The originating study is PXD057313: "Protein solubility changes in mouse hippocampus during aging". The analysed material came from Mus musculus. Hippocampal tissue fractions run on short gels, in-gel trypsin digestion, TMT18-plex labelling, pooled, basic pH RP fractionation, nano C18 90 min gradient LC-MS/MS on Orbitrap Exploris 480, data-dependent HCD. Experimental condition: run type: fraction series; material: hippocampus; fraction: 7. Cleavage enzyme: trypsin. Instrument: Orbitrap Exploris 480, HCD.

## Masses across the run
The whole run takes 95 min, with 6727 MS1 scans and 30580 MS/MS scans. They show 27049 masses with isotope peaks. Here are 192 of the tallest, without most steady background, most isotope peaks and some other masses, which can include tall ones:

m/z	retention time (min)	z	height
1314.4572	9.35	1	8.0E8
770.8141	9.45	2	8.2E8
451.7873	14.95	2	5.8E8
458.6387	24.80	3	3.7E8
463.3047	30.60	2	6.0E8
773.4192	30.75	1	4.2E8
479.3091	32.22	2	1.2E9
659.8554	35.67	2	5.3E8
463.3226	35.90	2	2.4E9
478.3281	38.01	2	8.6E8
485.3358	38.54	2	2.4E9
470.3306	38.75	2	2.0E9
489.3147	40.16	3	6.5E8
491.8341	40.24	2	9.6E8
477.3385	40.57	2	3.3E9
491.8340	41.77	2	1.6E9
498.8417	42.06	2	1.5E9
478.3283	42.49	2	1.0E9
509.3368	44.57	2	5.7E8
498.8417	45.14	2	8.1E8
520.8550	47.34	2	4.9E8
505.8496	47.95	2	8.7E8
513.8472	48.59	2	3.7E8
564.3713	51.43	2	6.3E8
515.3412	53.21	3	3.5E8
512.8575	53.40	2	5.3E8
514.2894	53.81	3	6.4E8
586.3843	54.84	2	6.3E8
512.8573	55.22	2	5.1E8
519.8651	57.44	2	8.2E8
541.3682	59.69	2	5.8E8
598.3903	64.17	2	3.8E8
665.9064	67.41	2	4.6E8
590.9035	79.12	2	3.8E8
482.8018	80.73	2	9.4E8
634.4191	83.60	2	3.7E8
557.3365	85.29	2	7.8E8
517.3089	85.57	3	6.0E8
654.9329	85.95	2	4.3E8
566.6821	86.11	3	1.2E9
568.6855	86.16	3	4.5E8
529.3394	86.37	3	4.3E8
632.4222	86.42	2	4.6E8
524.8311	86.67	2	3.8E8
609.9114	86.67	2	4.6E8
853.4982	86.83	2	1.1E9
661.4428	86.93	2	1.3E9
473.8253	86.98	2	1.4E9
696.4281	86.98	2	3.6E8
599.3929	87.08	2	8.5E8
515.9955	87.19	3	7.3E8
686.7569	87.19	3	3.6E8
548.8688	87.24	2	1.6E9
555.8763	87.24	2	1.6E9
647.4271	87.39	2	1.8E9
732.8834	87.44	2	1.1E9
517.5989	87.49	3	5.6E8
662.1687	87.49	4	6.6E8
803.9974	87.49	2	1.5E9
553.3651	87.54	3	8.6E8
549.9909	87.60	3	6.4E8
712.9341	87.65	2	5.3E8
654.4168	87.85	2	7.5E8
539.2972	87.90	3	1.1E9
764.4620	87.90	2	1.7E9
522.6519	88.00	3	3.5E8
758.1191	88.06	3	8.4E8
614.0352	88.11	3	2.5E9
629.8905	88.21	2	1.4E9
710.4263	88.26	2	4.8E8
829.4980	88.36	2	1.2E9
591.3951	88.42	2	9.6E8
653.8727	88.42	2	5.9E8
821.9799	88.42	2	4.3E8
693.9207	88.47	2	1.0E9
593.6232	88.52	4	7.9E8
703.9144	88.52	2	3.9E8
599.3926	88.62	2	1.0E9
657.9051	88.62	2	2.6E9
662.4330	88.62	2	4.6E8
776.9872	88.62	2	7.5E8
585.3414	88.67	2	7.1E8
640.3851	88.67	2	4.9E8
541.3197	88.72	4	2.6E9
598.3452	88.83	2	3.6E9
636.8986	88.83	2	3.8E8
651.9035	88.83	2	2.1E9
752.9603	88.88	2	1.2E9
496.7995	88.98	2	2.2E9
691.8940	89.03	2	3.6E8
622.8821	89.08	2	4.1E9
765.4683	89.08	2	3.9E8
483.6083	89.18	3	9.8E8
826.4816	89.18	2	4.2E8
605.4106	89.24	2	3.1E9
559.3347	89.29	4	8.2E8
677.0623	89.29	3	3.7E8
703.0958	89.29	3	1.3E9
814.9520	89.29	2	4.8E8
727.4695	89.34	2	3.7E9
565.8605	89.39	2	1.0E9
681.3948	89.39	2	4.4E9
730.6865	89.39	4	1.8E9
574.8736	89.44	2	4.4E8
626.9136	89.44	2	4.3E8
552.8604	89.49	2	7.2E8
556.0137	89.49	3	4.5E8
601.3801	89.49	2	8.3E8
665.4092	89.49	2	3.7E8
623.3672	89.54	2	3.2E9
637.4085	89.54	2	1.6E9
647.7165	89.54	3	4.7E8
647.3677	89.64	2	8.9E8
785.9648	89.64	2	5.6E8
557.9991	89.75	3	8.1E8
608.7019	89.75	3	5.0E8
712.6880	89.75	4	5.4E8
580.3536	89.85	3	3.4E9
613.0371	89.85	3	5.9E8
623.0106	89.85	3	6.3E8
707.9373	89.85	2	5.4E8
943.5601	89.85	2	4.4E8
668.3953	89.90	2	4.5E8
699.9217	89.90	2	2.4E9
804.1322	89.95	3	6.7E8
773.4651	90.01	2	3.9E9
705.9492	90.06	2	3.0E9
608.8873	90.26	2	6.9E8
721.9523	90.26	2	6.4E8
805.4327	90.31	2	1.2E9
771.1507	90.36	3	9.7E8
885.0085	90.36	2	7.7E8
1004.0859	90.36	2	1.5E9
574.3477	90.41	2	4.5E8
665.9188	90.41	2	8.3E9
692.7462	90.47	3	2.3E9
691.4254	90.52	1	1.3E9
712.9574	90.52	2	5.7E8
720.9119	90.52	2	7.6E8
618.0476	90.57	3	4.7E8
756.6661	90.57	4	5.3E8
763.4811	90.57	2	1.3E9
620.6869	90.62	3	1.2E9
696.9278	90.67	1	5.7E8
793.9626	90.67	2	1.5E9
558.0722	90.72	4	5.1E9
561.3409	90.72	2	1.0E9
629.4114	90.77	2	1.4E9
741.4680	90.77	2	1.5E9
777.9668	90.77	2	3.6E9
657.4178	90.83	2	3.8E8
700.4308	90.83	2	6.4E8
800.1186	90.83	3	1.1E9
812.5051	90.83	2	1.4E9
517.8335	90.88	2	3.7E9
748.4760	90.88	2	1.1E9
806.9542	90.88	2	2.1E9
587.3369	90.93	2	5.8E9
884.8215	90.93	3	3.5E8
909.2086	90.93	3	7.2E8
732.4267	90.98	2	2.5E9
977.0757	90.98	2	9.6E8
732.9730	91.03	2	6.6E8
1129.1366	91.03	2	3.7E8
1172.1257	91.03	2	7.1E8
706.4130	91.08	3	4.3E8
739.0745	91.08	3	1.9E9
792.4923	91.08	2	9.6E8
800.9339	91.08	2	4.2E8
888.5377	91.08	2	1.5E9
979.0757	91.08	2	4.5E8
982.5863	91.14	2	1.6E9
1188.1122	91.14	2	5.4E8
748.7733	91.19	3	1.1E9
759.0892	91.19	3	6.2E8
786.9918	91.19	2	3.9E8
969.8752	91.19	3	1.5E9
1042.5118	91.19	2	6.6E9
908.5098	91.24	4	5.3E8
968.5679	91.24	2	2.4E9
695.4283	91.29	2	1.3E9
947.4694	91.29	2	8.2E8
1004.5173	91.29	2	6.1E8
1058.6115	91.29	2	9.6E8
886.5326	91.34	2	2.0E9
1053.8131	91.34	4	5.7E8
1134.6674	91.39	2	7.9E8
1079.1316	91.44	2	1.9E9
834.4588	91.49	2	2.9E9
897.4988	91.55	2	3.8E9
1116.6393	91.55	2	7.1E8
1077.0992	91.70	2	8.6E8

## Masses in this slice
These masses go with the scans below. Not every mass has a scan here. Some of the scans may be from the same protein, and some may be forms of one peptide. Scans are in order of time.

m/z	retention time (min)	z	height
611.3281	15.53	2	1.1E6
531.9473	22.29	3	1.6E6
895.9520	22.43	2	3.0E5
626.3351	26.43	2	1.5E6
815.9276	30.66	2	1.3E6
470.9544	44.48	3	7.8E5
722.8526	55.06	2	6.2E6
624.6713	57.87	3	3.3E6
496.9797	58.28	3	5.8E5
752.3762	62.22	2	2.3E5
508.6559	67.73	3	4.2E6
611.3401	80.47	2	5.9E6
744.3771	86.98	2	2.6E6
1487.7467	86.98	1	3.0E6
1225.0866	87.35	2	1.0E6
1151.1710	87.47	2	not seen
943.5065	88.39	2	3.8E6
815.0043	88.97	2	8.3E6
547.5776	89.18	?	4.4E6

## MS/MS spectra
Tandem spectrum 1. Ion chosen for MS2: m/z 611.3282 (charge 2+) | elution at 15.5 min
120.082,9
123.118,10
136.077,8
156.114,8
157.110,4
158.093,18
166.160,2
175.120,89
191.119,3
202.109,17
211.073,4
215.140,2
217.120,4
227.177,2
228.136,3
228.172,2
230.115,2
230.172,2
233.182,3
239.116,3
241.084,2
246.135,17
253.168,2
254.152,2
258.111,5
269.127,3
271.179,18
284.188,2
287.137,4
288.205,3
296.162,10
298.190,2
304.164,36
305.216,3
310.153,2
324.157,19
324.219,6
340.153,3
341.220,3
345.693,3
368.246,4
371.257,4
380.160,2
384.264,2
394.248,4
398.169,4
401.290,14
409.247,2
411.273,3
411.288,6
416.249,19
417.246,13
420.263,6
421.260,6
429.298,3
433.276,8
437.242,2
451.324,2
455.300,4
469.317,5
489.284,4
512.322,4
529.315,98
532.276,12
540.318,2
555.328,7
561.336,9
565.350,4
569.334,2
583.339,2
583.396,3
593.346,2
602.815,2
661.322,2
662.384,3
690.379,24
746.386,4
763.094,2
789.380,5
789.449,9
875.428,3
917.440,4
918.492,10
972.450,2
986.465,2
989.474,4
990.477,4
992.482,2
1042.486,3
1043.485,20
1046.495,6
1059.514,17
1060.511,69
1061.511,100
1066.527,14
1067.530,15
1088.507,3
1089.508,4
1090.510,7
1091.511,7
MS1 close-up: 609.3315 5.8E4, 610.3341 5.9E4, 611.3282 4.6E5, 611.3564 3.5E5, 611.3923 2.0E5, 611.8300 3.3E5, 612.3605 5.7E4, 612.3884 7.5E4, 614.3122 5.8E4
Sequences that fit:
1. [TMTpro]-QQEVEER: 0.99
Fragment matches: y1-H2O+ at 157.110, y1-NH3+ at 158.093, y1+ at 175.120, y2-NH3+ at 287.137, y2+ at 304.164, tag ion at 305.216, b1+ at 433.276, y4+ at 532.276, b2+ at 561.336, prec-NH3++ at 602.815, y5+ at 661.322, a3+ at 662.384, b3+ at 690.379, y6+ at 789.380, b4+ at 789.449, b5+ at 918.492

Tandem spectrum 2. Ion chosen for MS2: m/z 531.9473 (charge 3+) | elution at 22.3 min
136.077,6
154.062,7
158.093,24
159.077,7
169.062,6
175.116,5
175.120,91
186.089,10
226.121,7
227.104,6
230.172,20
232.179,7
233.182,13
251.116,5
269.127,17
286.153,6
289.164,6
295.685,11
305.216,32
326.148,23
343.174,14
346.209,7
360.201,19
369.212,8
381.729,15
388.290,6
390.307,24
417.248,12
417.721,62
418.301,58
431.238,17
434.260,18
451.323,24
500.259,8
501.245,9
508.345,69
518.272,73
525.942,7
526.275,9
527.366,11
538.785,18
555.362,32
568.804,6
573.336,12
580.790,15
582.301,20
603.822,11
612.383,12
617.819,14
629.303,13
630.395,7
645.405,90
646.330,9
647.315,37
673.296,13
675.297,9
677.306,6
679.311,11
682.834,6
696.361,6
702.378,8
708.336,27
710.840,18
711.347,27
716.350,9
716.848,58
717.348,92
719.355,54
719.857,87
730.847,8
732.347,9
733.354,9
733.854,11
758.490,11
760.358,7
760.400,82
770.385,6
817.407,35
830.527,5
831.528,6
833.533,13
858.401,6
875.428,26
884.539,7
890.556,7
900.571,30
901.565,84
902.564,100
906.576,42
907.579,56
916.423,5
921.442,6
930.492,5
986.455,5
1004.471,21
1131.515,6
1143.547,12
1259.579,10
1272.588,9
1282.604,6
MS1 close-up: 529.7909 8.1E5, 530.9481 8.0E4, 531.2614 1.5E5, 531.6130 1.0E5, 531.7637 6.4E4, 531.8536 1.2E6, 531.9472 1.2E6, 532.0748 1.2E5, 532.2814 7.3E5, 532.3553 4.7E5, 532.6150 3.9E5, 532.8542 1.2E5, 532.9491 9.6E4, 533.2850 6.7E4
Sequences that fit:
1. [TMTpro]-EREDLESAGQR: 0.99
Fragment matches: y1-NH3+ at 158.093, y1+ at 175.120, y2-NH3+ at 286.153, b2++ at 295.685, tag ion at 305.216, y3-NH3+ at 343.174, y3+ at 360.201, b4++ at 417.721, y4+ at 431.238, b1+ at 434.260, y5-H2O+ at 500.259, y5-NH3+ at 501.245, y5+ at 518.272, prec-H2O+++ at 525.942, prec-NH3+++ at 526.275, b6++ at 538.785, b2-NH3+ at 573.336, y10++ at 580.790, b7++ at 582.301, b8++ at 617.819, y6-H2O+ at 629.303, b9++ at 646.330, y6+ at 647.315, b3-NH3+ at 702.378, y7+ at 760.400, b4-NH3+ at 817.407, y8-NH3+ at 858.401, y8+ at 875.428, b5-NH3+ at 930.492, y9-H2O+ at 986.455, y9+ at 1004.471, y10-NH3+ at 1143.547

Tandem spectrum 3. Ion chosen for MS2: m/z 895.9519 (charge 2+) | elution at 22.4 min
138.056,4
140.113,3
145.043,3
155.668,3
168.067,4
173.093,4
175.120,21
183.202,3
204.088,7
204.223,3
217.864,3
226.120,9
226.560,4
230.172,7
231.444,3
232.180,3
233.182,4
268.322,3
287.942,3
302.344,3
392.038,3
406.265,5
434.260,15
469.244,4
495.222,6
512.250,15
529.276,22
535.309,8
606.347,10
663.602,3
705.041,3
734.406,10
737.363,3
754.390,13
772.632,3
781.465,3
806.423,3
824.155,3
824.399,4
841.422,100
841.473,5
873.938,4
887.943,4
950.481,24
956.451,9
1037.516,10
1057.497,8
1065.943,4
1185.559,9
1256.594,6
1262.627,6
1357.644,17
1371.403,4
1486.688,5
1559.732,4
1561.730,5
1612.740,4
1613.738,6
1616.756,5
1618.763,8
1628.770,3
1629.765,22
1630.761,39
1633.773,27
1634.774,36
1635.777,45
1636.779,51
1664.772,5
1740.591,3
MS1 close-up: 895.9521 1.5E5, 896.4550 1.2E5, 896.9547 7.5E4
Sequences that fit:
1. [TMTpro]-ETAQTDSPQPQER: 0.99
Fragment matches: int TA at 173.093, y1+ at 175.120, int PQ at 226.120, a1+ at 406.265, b1+ at 434.260, y4-NH3+ at 512.250, y4+ at 529.276, b2+ at 535.309, b3+ at 606.347, b4+ at 734.406, y6-NH3+ at 737.363, y6+ at 754.390, y7-NH3+ at 824.399, y7+ at 841.422, b6+ at 950.481, y8+ at 956.451, b7+ at 1037.516, y9+ at 1057.497, y10+ at 1185.559, y11+ at 1256.594, b9+ at 1262.627, y12+ at 1357.644

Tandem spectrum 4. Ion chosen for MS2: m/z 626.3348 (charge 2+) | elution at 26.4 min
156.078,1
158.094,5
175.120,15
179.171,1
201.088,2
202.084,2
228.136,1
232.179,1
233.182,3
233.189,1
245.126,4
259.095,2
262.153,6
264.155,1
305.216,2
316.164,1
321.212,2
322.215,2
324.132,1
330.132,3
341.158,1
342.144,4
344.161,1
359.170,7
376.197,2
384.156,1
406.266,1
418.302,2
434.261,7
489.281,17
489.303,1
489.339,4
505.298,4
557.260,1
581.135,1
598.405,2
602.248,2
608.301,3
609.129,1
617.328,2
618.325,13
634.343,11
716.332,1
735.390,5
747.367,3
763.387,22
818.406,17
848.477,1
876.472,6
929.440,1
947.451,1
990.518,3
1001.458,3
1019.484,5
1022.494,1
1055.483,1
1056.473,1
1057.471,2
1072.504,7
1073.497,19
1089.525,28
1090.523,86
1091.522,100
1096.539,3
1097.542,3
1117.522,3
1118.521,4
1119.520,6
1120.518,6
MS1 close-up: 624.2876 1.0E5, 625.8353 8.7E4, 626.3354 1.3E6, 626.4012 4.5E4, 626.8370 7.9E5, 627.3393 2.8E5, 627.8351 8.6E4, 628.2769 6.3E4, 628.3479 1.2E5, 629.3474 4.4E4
Sequences that fit:
1. [TMTpro]-EAEELNSR: 0.99
Fragment matches: y1-NH3+ at 158.094, y1+ at 175.120, y2-NH3+ at 245.126, y2+ at 262.153, tag ion at 305.216, int AEE at 330.132, y3-NH3+ at 359.170, y3+ at 376.197, a1+ at 406.266, b1+ at 434.261, y4+ at 489.281, b2+ at 505.298, prec-H2O++ at 617.328, y5+ at 618.325, b3+ at 634.343, a4+ at 735.390, y6+ at 747.367, b4+ at 763.387, y7+ at 818.406, a5+ at 848.477, b5+ at 876.472, b6+ at 990.518

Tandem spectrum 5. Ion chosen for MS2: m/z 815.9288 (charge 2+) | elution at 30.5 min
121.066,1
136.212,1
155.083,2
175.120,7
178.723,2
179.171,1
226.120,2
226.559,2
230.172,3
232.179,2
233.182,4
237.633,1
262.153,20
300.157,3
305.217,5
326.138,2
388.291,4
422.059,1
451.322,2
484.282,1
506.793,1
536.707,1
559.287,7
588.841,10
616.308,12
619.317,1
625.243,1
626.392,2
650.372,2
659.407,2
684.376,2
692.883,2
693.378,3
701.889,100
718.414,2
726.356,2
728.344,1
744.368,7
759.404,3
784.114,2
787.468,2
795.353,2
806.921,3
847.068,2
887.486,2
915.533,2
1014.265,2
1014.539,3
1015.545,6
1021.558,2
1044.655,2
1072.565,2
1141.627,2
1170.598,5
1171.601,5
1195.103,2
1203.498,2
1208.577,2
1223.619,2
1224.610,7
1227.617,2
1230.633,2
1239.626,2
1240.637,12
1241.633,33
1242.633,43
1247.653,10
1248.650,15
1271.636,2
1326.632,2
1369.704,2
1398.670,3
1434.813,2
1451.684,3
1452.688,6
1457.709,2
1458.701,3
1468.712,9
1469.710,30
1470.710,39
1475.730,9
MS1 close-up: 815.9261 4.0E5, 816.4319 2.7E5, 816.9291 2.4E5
Sequences that fit:
1. [Acetyl]-ADPEK[TMTpro]QGPAESR: 0.99
Fragment matches: y1+ at 175.120, int GPA at 226.120, y2+ at 262.153, tag ion at 305.217, b3+ at 326.138, y5+ at 559.287, y8++ at 588.841, y6+ at 616.308, int PEK[TMTpro] at 659.407, y10-H2O++ at 692.883, y10-NH3++ at 693.378, y10++ at 701.889, y7-H2O+ at 726.356, y7+ at 744.368, y11++ at 759.404, int PEK[TMTpro]Q at 787.468, prec-H2O++ at 806.921, b5+ at 887.486, b6+ at 1015.545, b7+ at 1072.565, b10+ at 1369.704

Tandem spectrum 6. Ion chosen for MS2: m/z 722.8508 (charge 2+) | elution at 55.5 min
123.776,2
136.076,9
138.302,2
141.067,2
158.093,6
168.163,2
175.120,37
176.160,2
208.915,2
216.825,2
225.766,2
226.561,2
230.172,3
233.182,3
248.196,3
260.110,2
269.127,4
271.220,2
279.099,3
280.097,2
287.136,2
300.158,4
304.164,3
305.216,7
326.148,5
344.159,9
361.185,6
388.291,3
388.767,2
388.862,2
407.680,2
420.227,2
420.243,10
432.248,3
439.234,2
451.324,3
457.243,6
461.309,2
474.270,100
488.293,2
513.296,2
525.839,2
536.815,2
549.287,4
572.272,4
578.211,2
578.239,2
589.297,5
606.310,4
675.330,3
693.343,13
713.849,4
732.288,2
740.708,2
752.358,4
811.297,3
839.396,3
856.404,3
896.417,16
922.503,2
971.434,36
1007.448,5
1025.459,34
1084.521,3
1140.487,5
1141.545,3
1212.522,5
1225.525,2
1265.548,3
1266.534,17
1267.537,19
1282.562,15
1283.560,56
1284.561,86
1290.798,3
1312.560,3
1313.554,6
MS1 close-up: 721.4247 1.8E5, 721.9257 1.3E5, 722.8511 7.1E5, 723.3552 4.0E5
Sequences that fit:
1. [TMTpro]-DEGSYDLGER: 0.99
Fragment matches: immonium Y at 136.076, y1-NH3+ at 158.093, y1+ at 175.120, int YD at 279.099, y2-NH3+ at 287.136, int LGE at 300.158, y2+ at 304.164, tag ion at 305.216, y3-NH3+ at 344.159, y3+ at 361.185, b1+ at 420.243, y4-NH3+ at 457.243, y4+ at 474.270, b2+ at 549.287, y5-NH3+ at 572.272, y5+ at 589.297, b3+ at 606.310, b4-H2O+ at 675.330, b4+ at 693.343, prec-H2O++ at 713.849, y6+ at 752.358, y7+ at 839.396, b5+ at 856.404, y8+ at 896.417, b6+ at 971.434, y9-H2O+ at 1007.448, y9+ at 1025.459, b7+ at 1084.521, b8+ at 1141.545

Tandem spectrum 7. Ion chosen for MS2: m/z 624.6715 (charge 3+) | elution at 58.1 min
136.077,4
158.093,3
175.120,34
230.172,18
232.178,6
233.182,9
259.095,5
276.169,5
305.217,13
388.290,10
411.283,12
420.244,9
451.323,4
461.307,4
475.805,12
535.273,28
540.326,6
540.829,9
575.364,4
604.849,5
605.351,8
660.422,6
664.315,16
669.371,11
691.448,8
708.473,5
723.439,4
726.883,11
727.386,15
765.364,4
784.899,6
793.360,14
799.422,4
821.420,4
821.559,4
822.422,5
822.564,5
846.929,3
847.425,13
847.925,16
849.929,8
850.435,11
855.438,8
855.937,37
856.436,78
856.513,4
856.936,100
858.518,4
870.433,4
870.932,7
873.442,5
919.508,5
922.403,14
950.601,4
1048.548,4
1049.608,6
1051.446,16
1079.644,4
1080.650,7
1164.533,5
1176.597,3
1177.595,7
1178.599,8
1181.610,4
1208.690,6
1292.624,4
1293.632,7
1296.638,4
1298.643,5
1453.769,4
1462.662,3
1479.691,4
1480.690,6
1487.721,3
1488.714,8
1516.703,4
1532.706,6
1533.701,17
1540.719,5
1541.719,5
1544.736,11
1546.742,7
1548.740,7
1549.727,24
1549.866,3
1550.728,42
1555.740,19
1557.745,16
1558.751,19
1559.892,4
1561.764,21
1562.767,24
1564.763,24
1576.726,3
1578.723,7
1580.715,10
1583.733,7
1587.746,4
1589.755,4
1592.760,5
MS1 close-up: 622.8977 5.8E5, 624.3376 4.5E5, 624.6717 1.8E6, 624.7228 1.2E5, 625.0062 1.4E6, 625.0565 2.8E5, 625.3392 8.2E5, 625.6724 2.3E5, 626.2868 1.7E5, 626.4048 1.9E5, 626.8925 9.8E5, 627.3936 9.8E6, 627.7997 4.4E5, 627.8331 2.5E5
Sequences that fit:
1. [TMTpro]-DDEEEELK[TMTpro]TR: 0.99
Fragment matches: y1-NH3+ at 158.093, y1+ at 175.120, y2+ at 276.169, tag ion at 305.217, y4++ at 411.283, b1+ at 420.244, y5++ at 475.805, b2+ at 535.273, y6++ at 540.326, y7++ at 604.849, b3+ at 664.315, y8++ at 669.371, y3-NH3+ at 691.448, y3+ at 708.473, y9++ at 726.883, y9++ isotope at 727.386, a4+ at 765.364, b4+ at 793.360, y4+ at 821.559, b5+ at 922.403, y5+ at 950.601, b6+ at 1051.446, y6+ at 1079.644, b7+ at 1164.533, y7+ at 1208.690

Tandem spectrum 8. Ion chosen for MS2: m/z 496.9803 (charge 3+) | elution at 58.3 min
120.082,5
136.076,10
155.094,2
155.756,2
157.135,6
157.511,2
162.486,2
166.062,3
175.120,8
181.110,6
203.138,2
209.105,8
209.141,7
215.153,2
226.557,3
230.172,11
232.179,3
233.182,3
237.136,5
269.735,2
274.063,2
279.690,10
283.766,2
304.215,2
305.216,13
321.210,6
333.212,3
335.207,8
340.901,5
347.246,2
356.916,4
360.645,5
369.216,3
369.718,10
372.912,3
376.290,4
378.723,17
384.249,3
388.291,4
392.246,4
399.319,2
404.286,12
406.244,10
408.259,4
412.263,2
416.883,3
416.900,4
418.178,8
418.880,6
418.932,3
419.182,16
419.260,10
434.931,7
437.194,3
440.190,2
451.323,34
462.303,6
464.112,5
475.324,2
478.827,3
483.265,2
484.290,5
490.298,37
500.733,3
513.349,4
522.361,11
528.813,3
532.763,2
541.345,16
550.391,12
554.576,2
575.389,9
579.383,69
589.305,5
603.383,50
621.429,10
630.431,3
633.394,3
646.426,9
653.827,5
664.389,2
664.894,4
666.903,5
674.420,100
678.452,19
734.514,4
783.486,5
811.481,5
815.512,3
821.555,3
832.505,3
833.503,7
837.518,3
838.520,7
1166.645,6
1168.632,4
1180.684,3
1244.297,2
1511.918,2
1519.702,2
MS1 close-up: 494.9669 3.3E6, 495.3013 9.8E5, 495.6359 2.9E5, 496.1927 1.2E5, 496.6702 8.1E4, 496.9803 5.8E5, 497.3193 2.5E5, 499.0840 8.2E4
Sequences that fit:
1. [TMTpro]-NALAHVGAK[TMTpro]: 0.99
Fragment matches: int AH-CO at 181.110, int AH at 209.105, int HV-CO at 209.141, int HV at 237.136, tag ion at 305.216, b5++ at 406.244, y5++ at 408.259, b1+ at 419.260, y1+ at 451.323, a2+ at 462.303, b7++ at 484.290, b2+ at 490.298, y2+ at 522.361, a3+ at 575.389, y3+ at 579.383, b3+ at 603.383, a4+ at 646.426, b4+ at 674.420, y4+ at 678.452, a5+ at 783.486, b5+ at 811.481, y5+ at 815.512

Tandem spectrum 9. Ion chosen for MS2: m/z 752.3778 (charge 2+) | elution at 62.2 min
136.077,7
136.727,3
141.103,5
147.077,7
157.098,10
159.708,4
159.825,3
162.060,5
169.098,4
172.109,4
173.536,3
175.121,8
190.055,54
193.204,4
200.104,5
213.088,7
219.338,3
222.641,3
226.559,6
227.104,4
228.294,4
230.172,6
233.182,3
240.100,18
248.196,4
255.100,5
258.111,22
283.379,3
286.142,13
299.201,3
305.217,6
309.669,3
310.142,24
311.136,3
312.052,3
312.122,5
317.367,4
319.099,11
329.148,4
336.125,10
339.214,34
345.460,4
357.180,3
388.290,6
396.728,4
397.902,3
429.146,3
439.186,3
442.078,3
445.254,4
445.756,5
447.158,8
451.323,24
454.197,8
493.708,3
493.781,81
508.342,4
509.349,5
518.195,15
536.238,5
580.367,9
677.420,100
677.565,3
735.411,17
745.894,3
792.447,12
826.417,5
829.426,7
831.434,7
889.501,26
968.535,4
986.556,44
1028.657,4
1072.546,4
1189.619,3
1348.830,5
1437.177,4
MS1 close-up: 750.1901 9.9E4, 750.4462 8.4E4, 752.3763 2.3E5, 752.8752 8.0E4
Sequences that fit:
1. [Acetyl]-M[Oxidation]EQAPPDPEK[TMTpro]: 0.99
Fragment matches: int AP-CO at 141.103, a1+ at 162.060, int AP at 169.098, int QA-CO at 172.109, b1+ at 190.055, int QA at 200.104, int PD at 213.088, int PE at 227.104, int EQ-H2O at 240.100, b2-CH4SO+ at 255.100, int EQ at 258.111, tag ion at 305.217, int PPD at 310.142, int EQA-H2O at 311.136, b2+ at 319.099, int EQA at 329.148, b3-H2O+ at 429.146, int PDPE at 439.186, y5++ at 445.254, b3+ at 447.158, y1+ at 451.323, b4-CH4SO+ at 454.197, y6++ at 493.781, b4+ at 518.195, int PPDPE at 536.238, y2+ at 580.367, y3+ at 677.420, y4+ at 792.447, y5+ at 889.501, y6-H2O+ at 968.535, y6+ at 986.556

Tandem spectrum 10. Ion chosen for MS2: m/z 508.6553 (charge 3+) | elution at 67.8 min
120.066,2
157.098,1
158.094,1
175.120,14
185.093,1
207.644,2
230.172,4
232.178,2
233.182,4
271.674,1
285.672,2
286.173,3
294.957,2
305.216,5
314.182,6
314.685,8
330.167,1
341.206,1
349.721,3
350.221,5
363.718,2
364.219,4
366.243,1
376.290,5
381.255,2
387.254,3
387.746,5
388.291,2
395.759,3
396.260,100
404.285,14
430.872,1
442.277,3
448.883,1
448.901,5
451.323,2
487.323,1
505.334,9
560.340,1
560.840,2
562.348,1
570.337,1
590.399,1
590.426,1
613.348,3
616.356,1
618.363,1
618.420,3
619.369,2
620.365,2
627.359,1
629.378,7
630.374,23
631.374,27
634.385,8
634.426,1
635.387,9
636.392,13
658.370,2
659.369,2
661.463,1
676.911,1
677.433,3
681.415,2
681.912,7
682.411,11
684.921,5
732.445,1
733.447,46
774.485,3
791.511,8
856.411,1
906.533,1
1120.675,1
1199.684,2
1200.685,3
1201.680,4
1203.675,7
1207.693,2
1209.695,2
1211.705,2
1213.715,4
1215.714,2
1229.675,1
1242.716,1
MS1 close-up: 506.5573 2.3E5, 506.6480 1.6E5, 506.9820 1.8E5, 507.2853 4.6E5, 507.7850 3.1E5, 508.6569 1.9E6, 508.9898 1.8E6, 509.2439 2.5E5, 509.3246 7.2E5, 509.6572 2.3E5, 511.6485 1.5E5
Sequences that fit:
1. [TMTpro]-VTLDPSK[TMTpro]R: 0.95
Fragment matches: int PS-CO at 157.098, y1-NH3+ at 158.094, y1+ at 175.120, int PS at 185.093, tag ion at 305.216, int TLD at 330.167, a1+ at 376.290, y4-H2O++ at 387.254, y4-NH3++ at 387.746, y4++ at 396.260, b1+ at 404.285, b2-H2O+ at 487.323, b2+ at 505.334, y7++ at 560.840, y2-NH3+ at 590.399, a3+ at 590.426, b3+ at 618.420, y3-NH3+ at 677.433, b4+ at 733.447, y4-NH3+ at 774.485, y4+ at 791.511, y5+ at 906.533, y7+ at 1120.675

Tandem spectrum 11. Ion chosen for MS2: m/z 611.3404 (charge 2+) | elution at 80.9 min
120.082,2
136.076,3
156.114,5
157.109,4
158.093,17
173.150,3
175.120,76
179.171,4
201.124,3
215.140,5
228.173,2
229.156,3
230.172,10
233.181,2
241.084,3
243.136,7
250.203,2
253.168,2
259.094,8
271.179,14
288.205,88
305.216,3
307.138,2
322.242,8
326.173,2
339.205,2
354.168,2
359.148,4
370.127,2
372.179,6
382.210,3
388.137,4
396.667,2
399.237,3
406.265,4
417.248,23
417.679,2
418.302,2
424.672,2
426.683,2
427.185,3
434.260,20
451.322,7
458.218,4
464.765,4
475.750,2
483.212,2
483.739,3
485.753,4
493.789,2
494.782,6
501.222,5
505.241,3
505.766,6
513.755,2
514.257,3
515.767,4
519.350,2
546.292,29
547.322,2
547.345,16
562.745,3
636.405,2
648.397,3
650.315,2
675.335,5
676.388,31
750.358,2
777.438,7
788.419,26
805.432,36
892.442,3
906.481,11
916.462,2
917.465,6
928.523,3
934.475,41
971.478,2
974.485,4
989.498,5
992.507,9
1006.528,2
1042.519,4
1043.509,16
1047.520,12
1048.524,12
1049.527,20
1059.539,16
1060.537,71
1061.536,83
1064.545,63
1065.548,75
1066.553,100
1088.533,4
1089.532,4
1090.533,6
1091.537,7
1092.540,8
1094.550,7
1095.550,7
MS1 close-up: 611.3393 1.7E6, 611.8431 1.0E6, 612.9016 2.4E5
Sequences that fit:
1. [TMTpro]-ELEEELR: 0.98
Fragment matches: y1-H2O+ at 157.109, y1-NH3+ at 158.093, y1+ at 175.120, y2-NH3+ at 271.179, y2+ at 288.205, tag ion at 305.216, int LEE-H2O at 354.168, int EEE-H2O at 370.127, int LEE at 372.179, int EEE at 388.137, y3-H2O+ at 399.237, a1+ at 406.265, y3+ at 417.248, b1+ at 434.260, int LEEE at 501.222, a2+ at 519.350, y4+ at 546.292, b2+ at 547.345, a3+ at 648.397, y5+ at 675.335, b3+ at 676.388, a4+ at 777.438, y6+ at 788.419, b4+ at 805.432, a5+ at 906.481, b5-H2O+ at 916.462, b5+ at 934.475

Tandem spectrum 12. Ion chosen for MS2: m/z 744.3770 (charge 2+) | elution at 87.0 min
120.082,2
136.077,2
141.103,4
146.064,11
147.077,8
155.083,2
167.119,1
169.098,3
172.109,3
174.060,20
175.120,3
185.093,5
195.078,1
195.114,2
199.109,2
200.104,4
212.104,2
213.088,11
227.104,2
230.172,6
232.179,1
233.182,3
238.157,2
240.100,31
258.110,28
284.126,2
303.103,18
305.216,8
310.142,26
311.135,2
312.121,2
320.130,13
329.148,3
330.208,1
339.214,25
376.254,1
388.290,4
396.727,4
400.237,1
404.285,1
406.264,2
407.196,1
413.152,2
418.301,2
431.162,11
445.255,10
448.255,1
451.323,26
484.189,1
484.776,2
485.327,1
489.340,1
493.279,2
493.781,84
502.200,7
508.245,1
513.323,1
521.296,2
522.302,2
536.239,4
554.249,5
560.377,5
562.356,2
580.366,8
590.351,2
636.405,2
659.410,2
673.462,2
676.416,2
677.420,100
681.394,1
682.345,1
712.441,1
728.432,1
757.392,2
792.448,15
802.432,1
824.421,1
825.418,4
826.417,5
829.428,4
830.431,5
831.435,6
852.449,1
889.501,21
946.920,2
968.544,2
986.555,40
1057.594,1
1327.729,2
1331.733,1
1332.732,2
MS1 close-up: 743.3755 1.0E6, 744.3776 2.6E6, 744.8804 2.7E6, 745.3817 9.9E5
Against scan 9, the neutral mass is about 16.00 Da lighter. Recurring here: scan 9's y1+, y2+, y3+, y4+, y5+, y5++, y6+ and y6++. Shifted by that mass: scan 9's b1+ to 174.060, b2+ to 303.103, b3+ to 431.162, b4+ to 502.200.
Sequences that fit:
1. [Acetyl]-MEQAPPDPEK[TMTpro]: 0.99
Fragment matches: int AP-CO at 141.103, a1+ at 146.064, int PP-CO at 167.119, int AP at 169.098, int QA-CO at 172.109, b1+ at 174.060, int PD-CO at 185.093, int PP at 195.114, int PE-CO at 199.109, int QA at 200.104, int PD at 213.088, int PE at 227.104, int EQ-H2O at 240.100, int EQ at 258.110, b2+ at 303.103, tag ion at 305.216, int PPD at 310.142, int EQA-H2O at 311.135, int EQA at 329.148, int PPDP at 407.196, b3-H2O+ at 413.152, b3+ at 431.162, y5++ at 445.255, y1+ at 451.323, b4-H2O+ at 484.189, y6-H2O++ at 484.776, y6++ at 493.781, b4+ at 502.200, int PPDPE at 536.239, y2-H2O+ at 562.356, y2+ at 580.366, y3-H2O+ at 659.410, y3+ at 677.420, y4+ at 792.448, y5+ at 889.501, y6-H2O+ at 968.544, y6+ at 986.555, y7+ at 1057.594

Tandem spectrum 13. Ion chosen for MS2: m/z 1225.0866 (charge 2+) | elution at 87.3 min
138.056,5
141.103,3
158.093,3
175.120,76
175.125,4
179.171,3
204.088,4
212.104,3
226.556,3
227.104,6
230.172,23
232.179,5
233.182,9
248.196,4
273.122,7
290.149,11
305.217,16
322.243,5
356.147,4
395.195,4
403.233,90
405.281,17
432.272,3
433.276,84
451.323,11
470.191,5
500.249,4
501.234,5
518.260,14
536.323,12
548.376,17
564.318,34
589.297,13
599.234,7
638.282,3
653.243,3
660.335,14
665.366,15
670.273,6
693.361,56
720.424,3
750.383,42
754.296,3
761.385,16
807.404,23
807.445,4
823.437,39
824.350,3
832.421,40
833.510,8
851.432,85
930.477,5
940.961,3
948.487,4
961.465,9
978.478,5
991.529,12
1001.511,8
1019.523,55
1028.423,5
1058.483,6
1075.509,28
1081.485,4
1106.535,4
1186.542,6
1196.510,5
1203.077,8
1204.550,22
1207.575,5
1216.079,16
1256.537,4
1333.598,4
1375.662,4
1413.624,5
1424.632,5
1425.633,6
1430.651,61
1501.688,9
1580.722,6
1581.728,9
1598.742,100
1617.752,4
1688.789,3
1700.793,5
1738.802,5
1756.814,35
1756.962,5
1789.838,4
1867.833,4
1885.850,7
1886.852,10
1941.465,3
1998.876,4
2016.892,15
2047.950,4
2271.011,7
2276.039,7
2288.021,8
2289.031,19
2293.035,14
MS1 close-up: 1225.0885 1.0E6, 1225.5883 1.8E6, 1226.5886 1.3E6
Sequences that fit:
1. [TMTpro]-QMEGTPAPEENEATAADIDR: 0.99
Fragment matches: y1-NH3+ at 158.093, y1+ at 175.120, int PE at 227.104, y2-NH3+ at 273.122, y2+ at 290.149, tag ion at 305.217, int PEE at 356.147, int PAPE at 395.195, y3+ at 403.233, a1+ at 405.281, b1+ at 433.276, int PEEN at 470.191, y4-H2O+ at 500.249, y4-NH3+ at 501.234, y4+ at 518.260, a2+ at 536.323, b2+ at 564.318, y5+ at 589.297, int PEENE at 599.234, int PAPEEN at 638.282, y6+ at 660.335, a3+ at 665.366, int PEENEA at 670.273, b3+ at 693.361, b4+ at 750.383, y7+ at 761.385, a5+ at 823.437, y8+ at 832.421, b5+ at 851.432, b6-H2O+ at 930.477, b6+ at 948.487, y9+ at 961.465, a7+ at 991.529, b7-H2O+ at 1001.511, b7+ at 1019.523, y10-NH3+ at 1058.483, y10+ at 1075.509, y11-H2O+ at 1186.542, y11+ at 1204.550, prec-H2O++ at 1216.079, y12+ at 1333.598, y13-NH3+ at 1413.624, y13+ at 1430.651, y14+ at 1501.688, y15-H2O+ at 1580.722, y15-NH3+ at 1581.728, y15+ at 1598.742, b12+ at 1617.752, b13+ at 1688.789, y17-H2O+ at 1738.802, y17+ at 1756.814, b14+ at 1789.838, y18-H2O+ at 1867.833, y18+ at 1885.850, y18+ isotope at 1886.852, y19-H2O+ at 1998.876, y19+ at 2016.892

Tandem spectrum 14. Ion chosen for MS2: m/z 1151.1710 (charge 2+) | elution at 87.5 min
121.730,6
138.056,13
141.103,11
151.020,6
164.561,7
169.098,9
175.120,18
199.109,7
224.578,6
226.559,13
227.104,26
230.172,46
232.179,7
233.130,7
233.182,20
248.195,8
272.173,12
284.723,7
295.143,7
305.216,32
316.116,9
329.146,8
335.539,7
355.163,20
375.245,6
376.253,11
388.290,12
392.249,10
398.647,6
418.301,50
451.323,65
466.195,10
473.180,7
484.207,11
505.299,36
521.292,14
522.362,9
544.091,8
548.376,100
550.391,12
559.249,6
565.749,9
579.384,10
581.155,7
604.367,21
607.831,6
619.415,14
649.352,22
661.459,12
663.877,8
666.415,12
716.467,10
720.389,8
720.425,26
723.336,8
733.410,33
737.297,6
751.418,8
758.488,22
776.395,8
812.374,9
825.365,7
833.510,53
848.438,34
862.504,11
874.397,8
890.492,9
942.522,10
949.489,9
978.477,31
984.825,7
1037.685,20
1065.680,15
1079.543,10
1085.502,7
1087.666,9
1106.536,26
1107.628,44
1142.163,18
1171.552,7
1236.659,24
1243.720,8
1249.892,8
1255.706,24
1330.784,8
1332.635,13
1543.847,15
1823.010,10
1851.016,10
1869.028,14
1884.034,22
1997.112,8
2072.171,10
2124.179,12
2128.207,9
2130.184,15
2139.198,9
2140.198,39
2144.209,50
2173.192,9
Sequences that fit:
1. [TMTpro]-LPSRPPLPGSGGSQSGAK[TMTpro]: 0.90
Fragment matches: tag ion at 305.216, b1+ at 418.301, y1+ at 451.323, y2+ at 522.362, y3+ at 579.384, y4+ at 666.415, b4+ at 758.488, b16++ at 890.492, y17++ at 942.522, a7+ at 1037.685, b7+ at 1065.680, prec-H2O++ at 1142.163, y11+ at 1236.659, y14+ at 1543.847, a17+ at 1823.010, b17+ at 1851.016, y17+ at 1884.034

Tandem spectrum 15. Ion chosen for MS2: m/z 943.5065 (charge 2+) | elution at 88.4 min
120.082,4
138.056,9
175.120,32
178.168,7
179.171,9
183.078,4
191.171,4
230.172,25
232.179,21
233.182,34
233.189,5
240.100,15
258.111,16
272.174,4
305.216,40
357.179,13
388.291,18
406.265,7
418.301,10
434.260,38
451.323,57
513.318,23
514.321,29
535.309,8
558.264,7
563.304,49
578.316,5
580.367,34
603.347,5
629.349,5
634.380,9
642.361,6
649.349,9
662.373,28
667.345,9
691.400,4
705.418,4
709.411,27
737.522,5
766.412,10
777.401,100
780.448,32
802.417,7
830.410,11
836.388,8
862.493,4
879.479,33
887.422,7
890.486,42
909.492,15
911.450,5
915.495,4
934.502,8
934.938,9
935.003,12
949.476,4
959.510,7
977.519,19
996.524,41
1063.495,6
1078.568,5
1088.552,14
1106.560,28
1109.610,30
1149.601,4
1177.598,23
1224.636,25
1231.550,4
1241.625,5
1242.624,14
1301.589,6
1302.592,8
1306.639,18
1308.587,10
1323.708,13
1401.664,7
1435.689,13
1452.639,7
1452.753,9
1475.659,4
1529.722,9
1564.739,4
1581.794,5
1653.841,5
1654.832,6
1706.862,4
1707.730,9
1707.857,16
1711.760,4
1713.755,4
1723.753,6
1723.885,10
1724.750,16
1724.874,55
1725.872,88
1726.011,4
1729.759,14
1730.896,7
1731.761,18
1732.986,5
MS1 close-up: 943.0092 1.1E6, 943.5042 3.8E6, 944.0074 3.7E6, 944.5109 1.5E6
Sequences that fit:
1. [TMTpro]-EEVDISEAEEK[TMTpro]: 0.99
Fragment matches: tag ion at 305.216, a1+ at 406.265, b1+ at 434.260, y1+ at 451.323, a2+ at 535.309, b2+ at 563.304, y2+ at 580.367, a3+ at 634.380, b3+ at 662.373, y3-H2O+ at 691.400, y3+ at 709.411, b4+ at 777.401, y4+ at 780.448, a5+ at 862.493, b5+ at 890.486, y5+ at 909.492, prec-H2O++ at 934.502, prec-H2O++ isotope at 935.003, b6-H2O+ at 959.510, b6+ at 977.519, y6+ at 996.524, a7+ at 1078.568, b7-H2O+ at 1088.552, b7+ at 1106.560, y7+ at 1109.610, a8+ at 1149.601, b8+ at 1177.598, y8+ at 1224.636, b9+ at 1306.639, y9+ at 1323.708, b10+ at 1435.689, y10+ at 1452.753

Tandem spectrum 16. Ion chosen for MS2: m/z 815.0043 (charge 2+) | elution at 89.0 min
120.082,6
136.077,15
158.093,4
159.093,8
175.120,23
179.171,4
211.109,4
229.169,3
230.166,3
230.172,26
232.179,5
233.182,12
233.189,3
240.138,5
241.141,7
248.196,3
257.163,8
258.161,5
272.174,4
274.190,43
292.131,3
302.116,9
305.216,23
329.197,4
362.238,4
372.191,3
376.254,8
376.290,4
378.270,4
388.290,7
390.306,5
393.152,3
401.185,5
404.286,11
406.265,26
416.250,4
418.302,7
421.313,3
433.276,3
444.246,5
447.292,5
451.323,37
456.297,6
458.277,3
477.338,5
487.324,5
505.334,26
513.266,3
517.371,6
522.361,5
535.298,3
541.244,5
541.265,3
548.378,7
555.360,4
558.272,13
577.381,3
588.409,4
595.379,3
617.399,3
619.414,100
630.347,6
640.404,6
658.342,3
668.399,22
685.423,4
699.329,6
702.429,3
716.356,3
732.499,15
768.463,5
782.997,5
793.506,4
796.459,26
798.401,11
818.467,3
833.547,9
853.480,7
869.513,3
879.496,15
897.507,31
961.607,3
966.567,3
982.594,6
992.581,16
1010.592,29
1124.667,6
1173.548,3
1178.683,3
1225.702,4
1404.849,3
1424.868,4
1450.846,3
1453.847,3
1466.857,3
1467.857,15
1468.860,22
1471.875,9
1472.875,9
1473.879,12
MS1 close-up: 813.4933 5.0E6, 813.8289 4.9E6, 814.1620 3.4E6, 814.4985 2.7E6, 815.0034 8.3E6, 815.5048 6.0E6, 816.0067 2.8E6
Sequences that fit:
1. [TMTpro]-TVYQTLPAK[TMTpro]: 0.99
Fragment matches: immonium Y at 136.077, int YQ at 292.131, tag ion at 305.216, a1+ at 378.270, b1+ at 406.265, y1+ at 451.323, a2+ at 477.338, b2-H2O+ at 487.324, b2+ at 505.334, y2+ at 522.361, y3+ at 619.414, a3+ at 640.404, b3+ at 668.399, y4+ at 732.499, a4+ at 768.463, b4+ at 796.459, y5+ at 833.547, a5+ at 869.513, b5-H2O+ at 879.496, b5+ at 897.507, y6+ at 961.607, a6+ at 982.594, b6-H2O+ at 992.581, b6+ at 1010.592, y7+ at 1124.667, b8+ at 1178.683

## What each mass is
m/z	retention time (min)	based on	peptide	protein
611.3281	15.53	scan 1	[TMTpro]-QQEVEER	Sart3
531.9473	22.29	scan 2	[TMTpro]-EREDLESAGQR	Cracd
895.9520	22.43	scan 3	[TMTpro]-ETAQTDSPQPQER	Cracd
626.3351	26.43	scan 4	[TMTpro]-EAEELNSR	Lama5
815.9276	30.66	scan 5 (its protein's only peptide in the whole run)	[Acetyl]-ADPEK[TMTpro]QGPAESR	Nap1l5 (rests on one peptide)
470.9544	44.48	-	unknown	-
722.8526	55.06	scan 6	[TMTpro]-DEGSYDLGER	Sdc2
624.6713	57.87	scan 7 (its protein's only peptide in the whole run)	[TMTpro]-DDEEEELK[TMTpro]TR	Ctnnbl1 (rests on one peptide)
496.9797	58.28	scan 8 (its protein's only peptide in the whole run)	[TMTpro]-NALAHVGAK[TMTpro]	Lratd2 (rests on one peptide)
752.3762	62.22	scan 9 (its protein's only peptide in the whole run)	[Acetyl]-M[Oxidation]EQAPPDPEK[TMTpro]	Snx4 (rests on one peptide)
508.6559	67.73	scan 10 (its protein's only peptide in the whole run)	[TMTpro]-VTLDPSK[TMTpro]R	Mark4 (rests on one peptide)
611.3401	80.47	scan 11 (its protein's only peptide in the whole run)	[TMTpro]-ELEEELR	Spag9 (rests on one peptide)
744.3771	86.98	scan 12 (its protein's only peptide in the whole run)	[Acetyl]-MEQAPPDPEK[TMTpro]	Snx4 (rests on one peptide)
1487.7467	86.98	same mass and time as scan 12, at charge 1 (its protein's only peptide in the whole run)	[Acetyl]-MEQAPPDPEK[TMTpro]	Snx4 (rests on one peptide)
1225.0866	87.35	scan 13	[TMTpro]-QMEGTPAPEENEATAADIDR	Cracd
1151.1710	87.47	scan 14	[TMTpro]-LPSRPPLPGSGGSQSGAK[TMTpro]	Ppme1
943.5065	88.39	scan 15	[TMTpro]-EEVDISEAEEK[TMTpro]	Sdc2
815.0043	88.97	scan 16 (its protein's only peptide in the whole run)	[TMTpro]-TVYQTLPAK[TMTpro]	Osbp2 (rests on one peptide)
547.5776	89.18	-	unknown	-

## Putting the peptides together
- Scans 2, 3 and 13: 3 peptides of Capping protein-inhibiting regulator of actin dynamics (Cracd, Q5PR69). These scans cover residues 523-533 and 565-597 of its 1291 residues.
- Scans 6 and 15: 2 peptides of Syndecan-2 (Sdc2, P43407). These scans cover residues 111-121 and 176-185 of its 202 residues.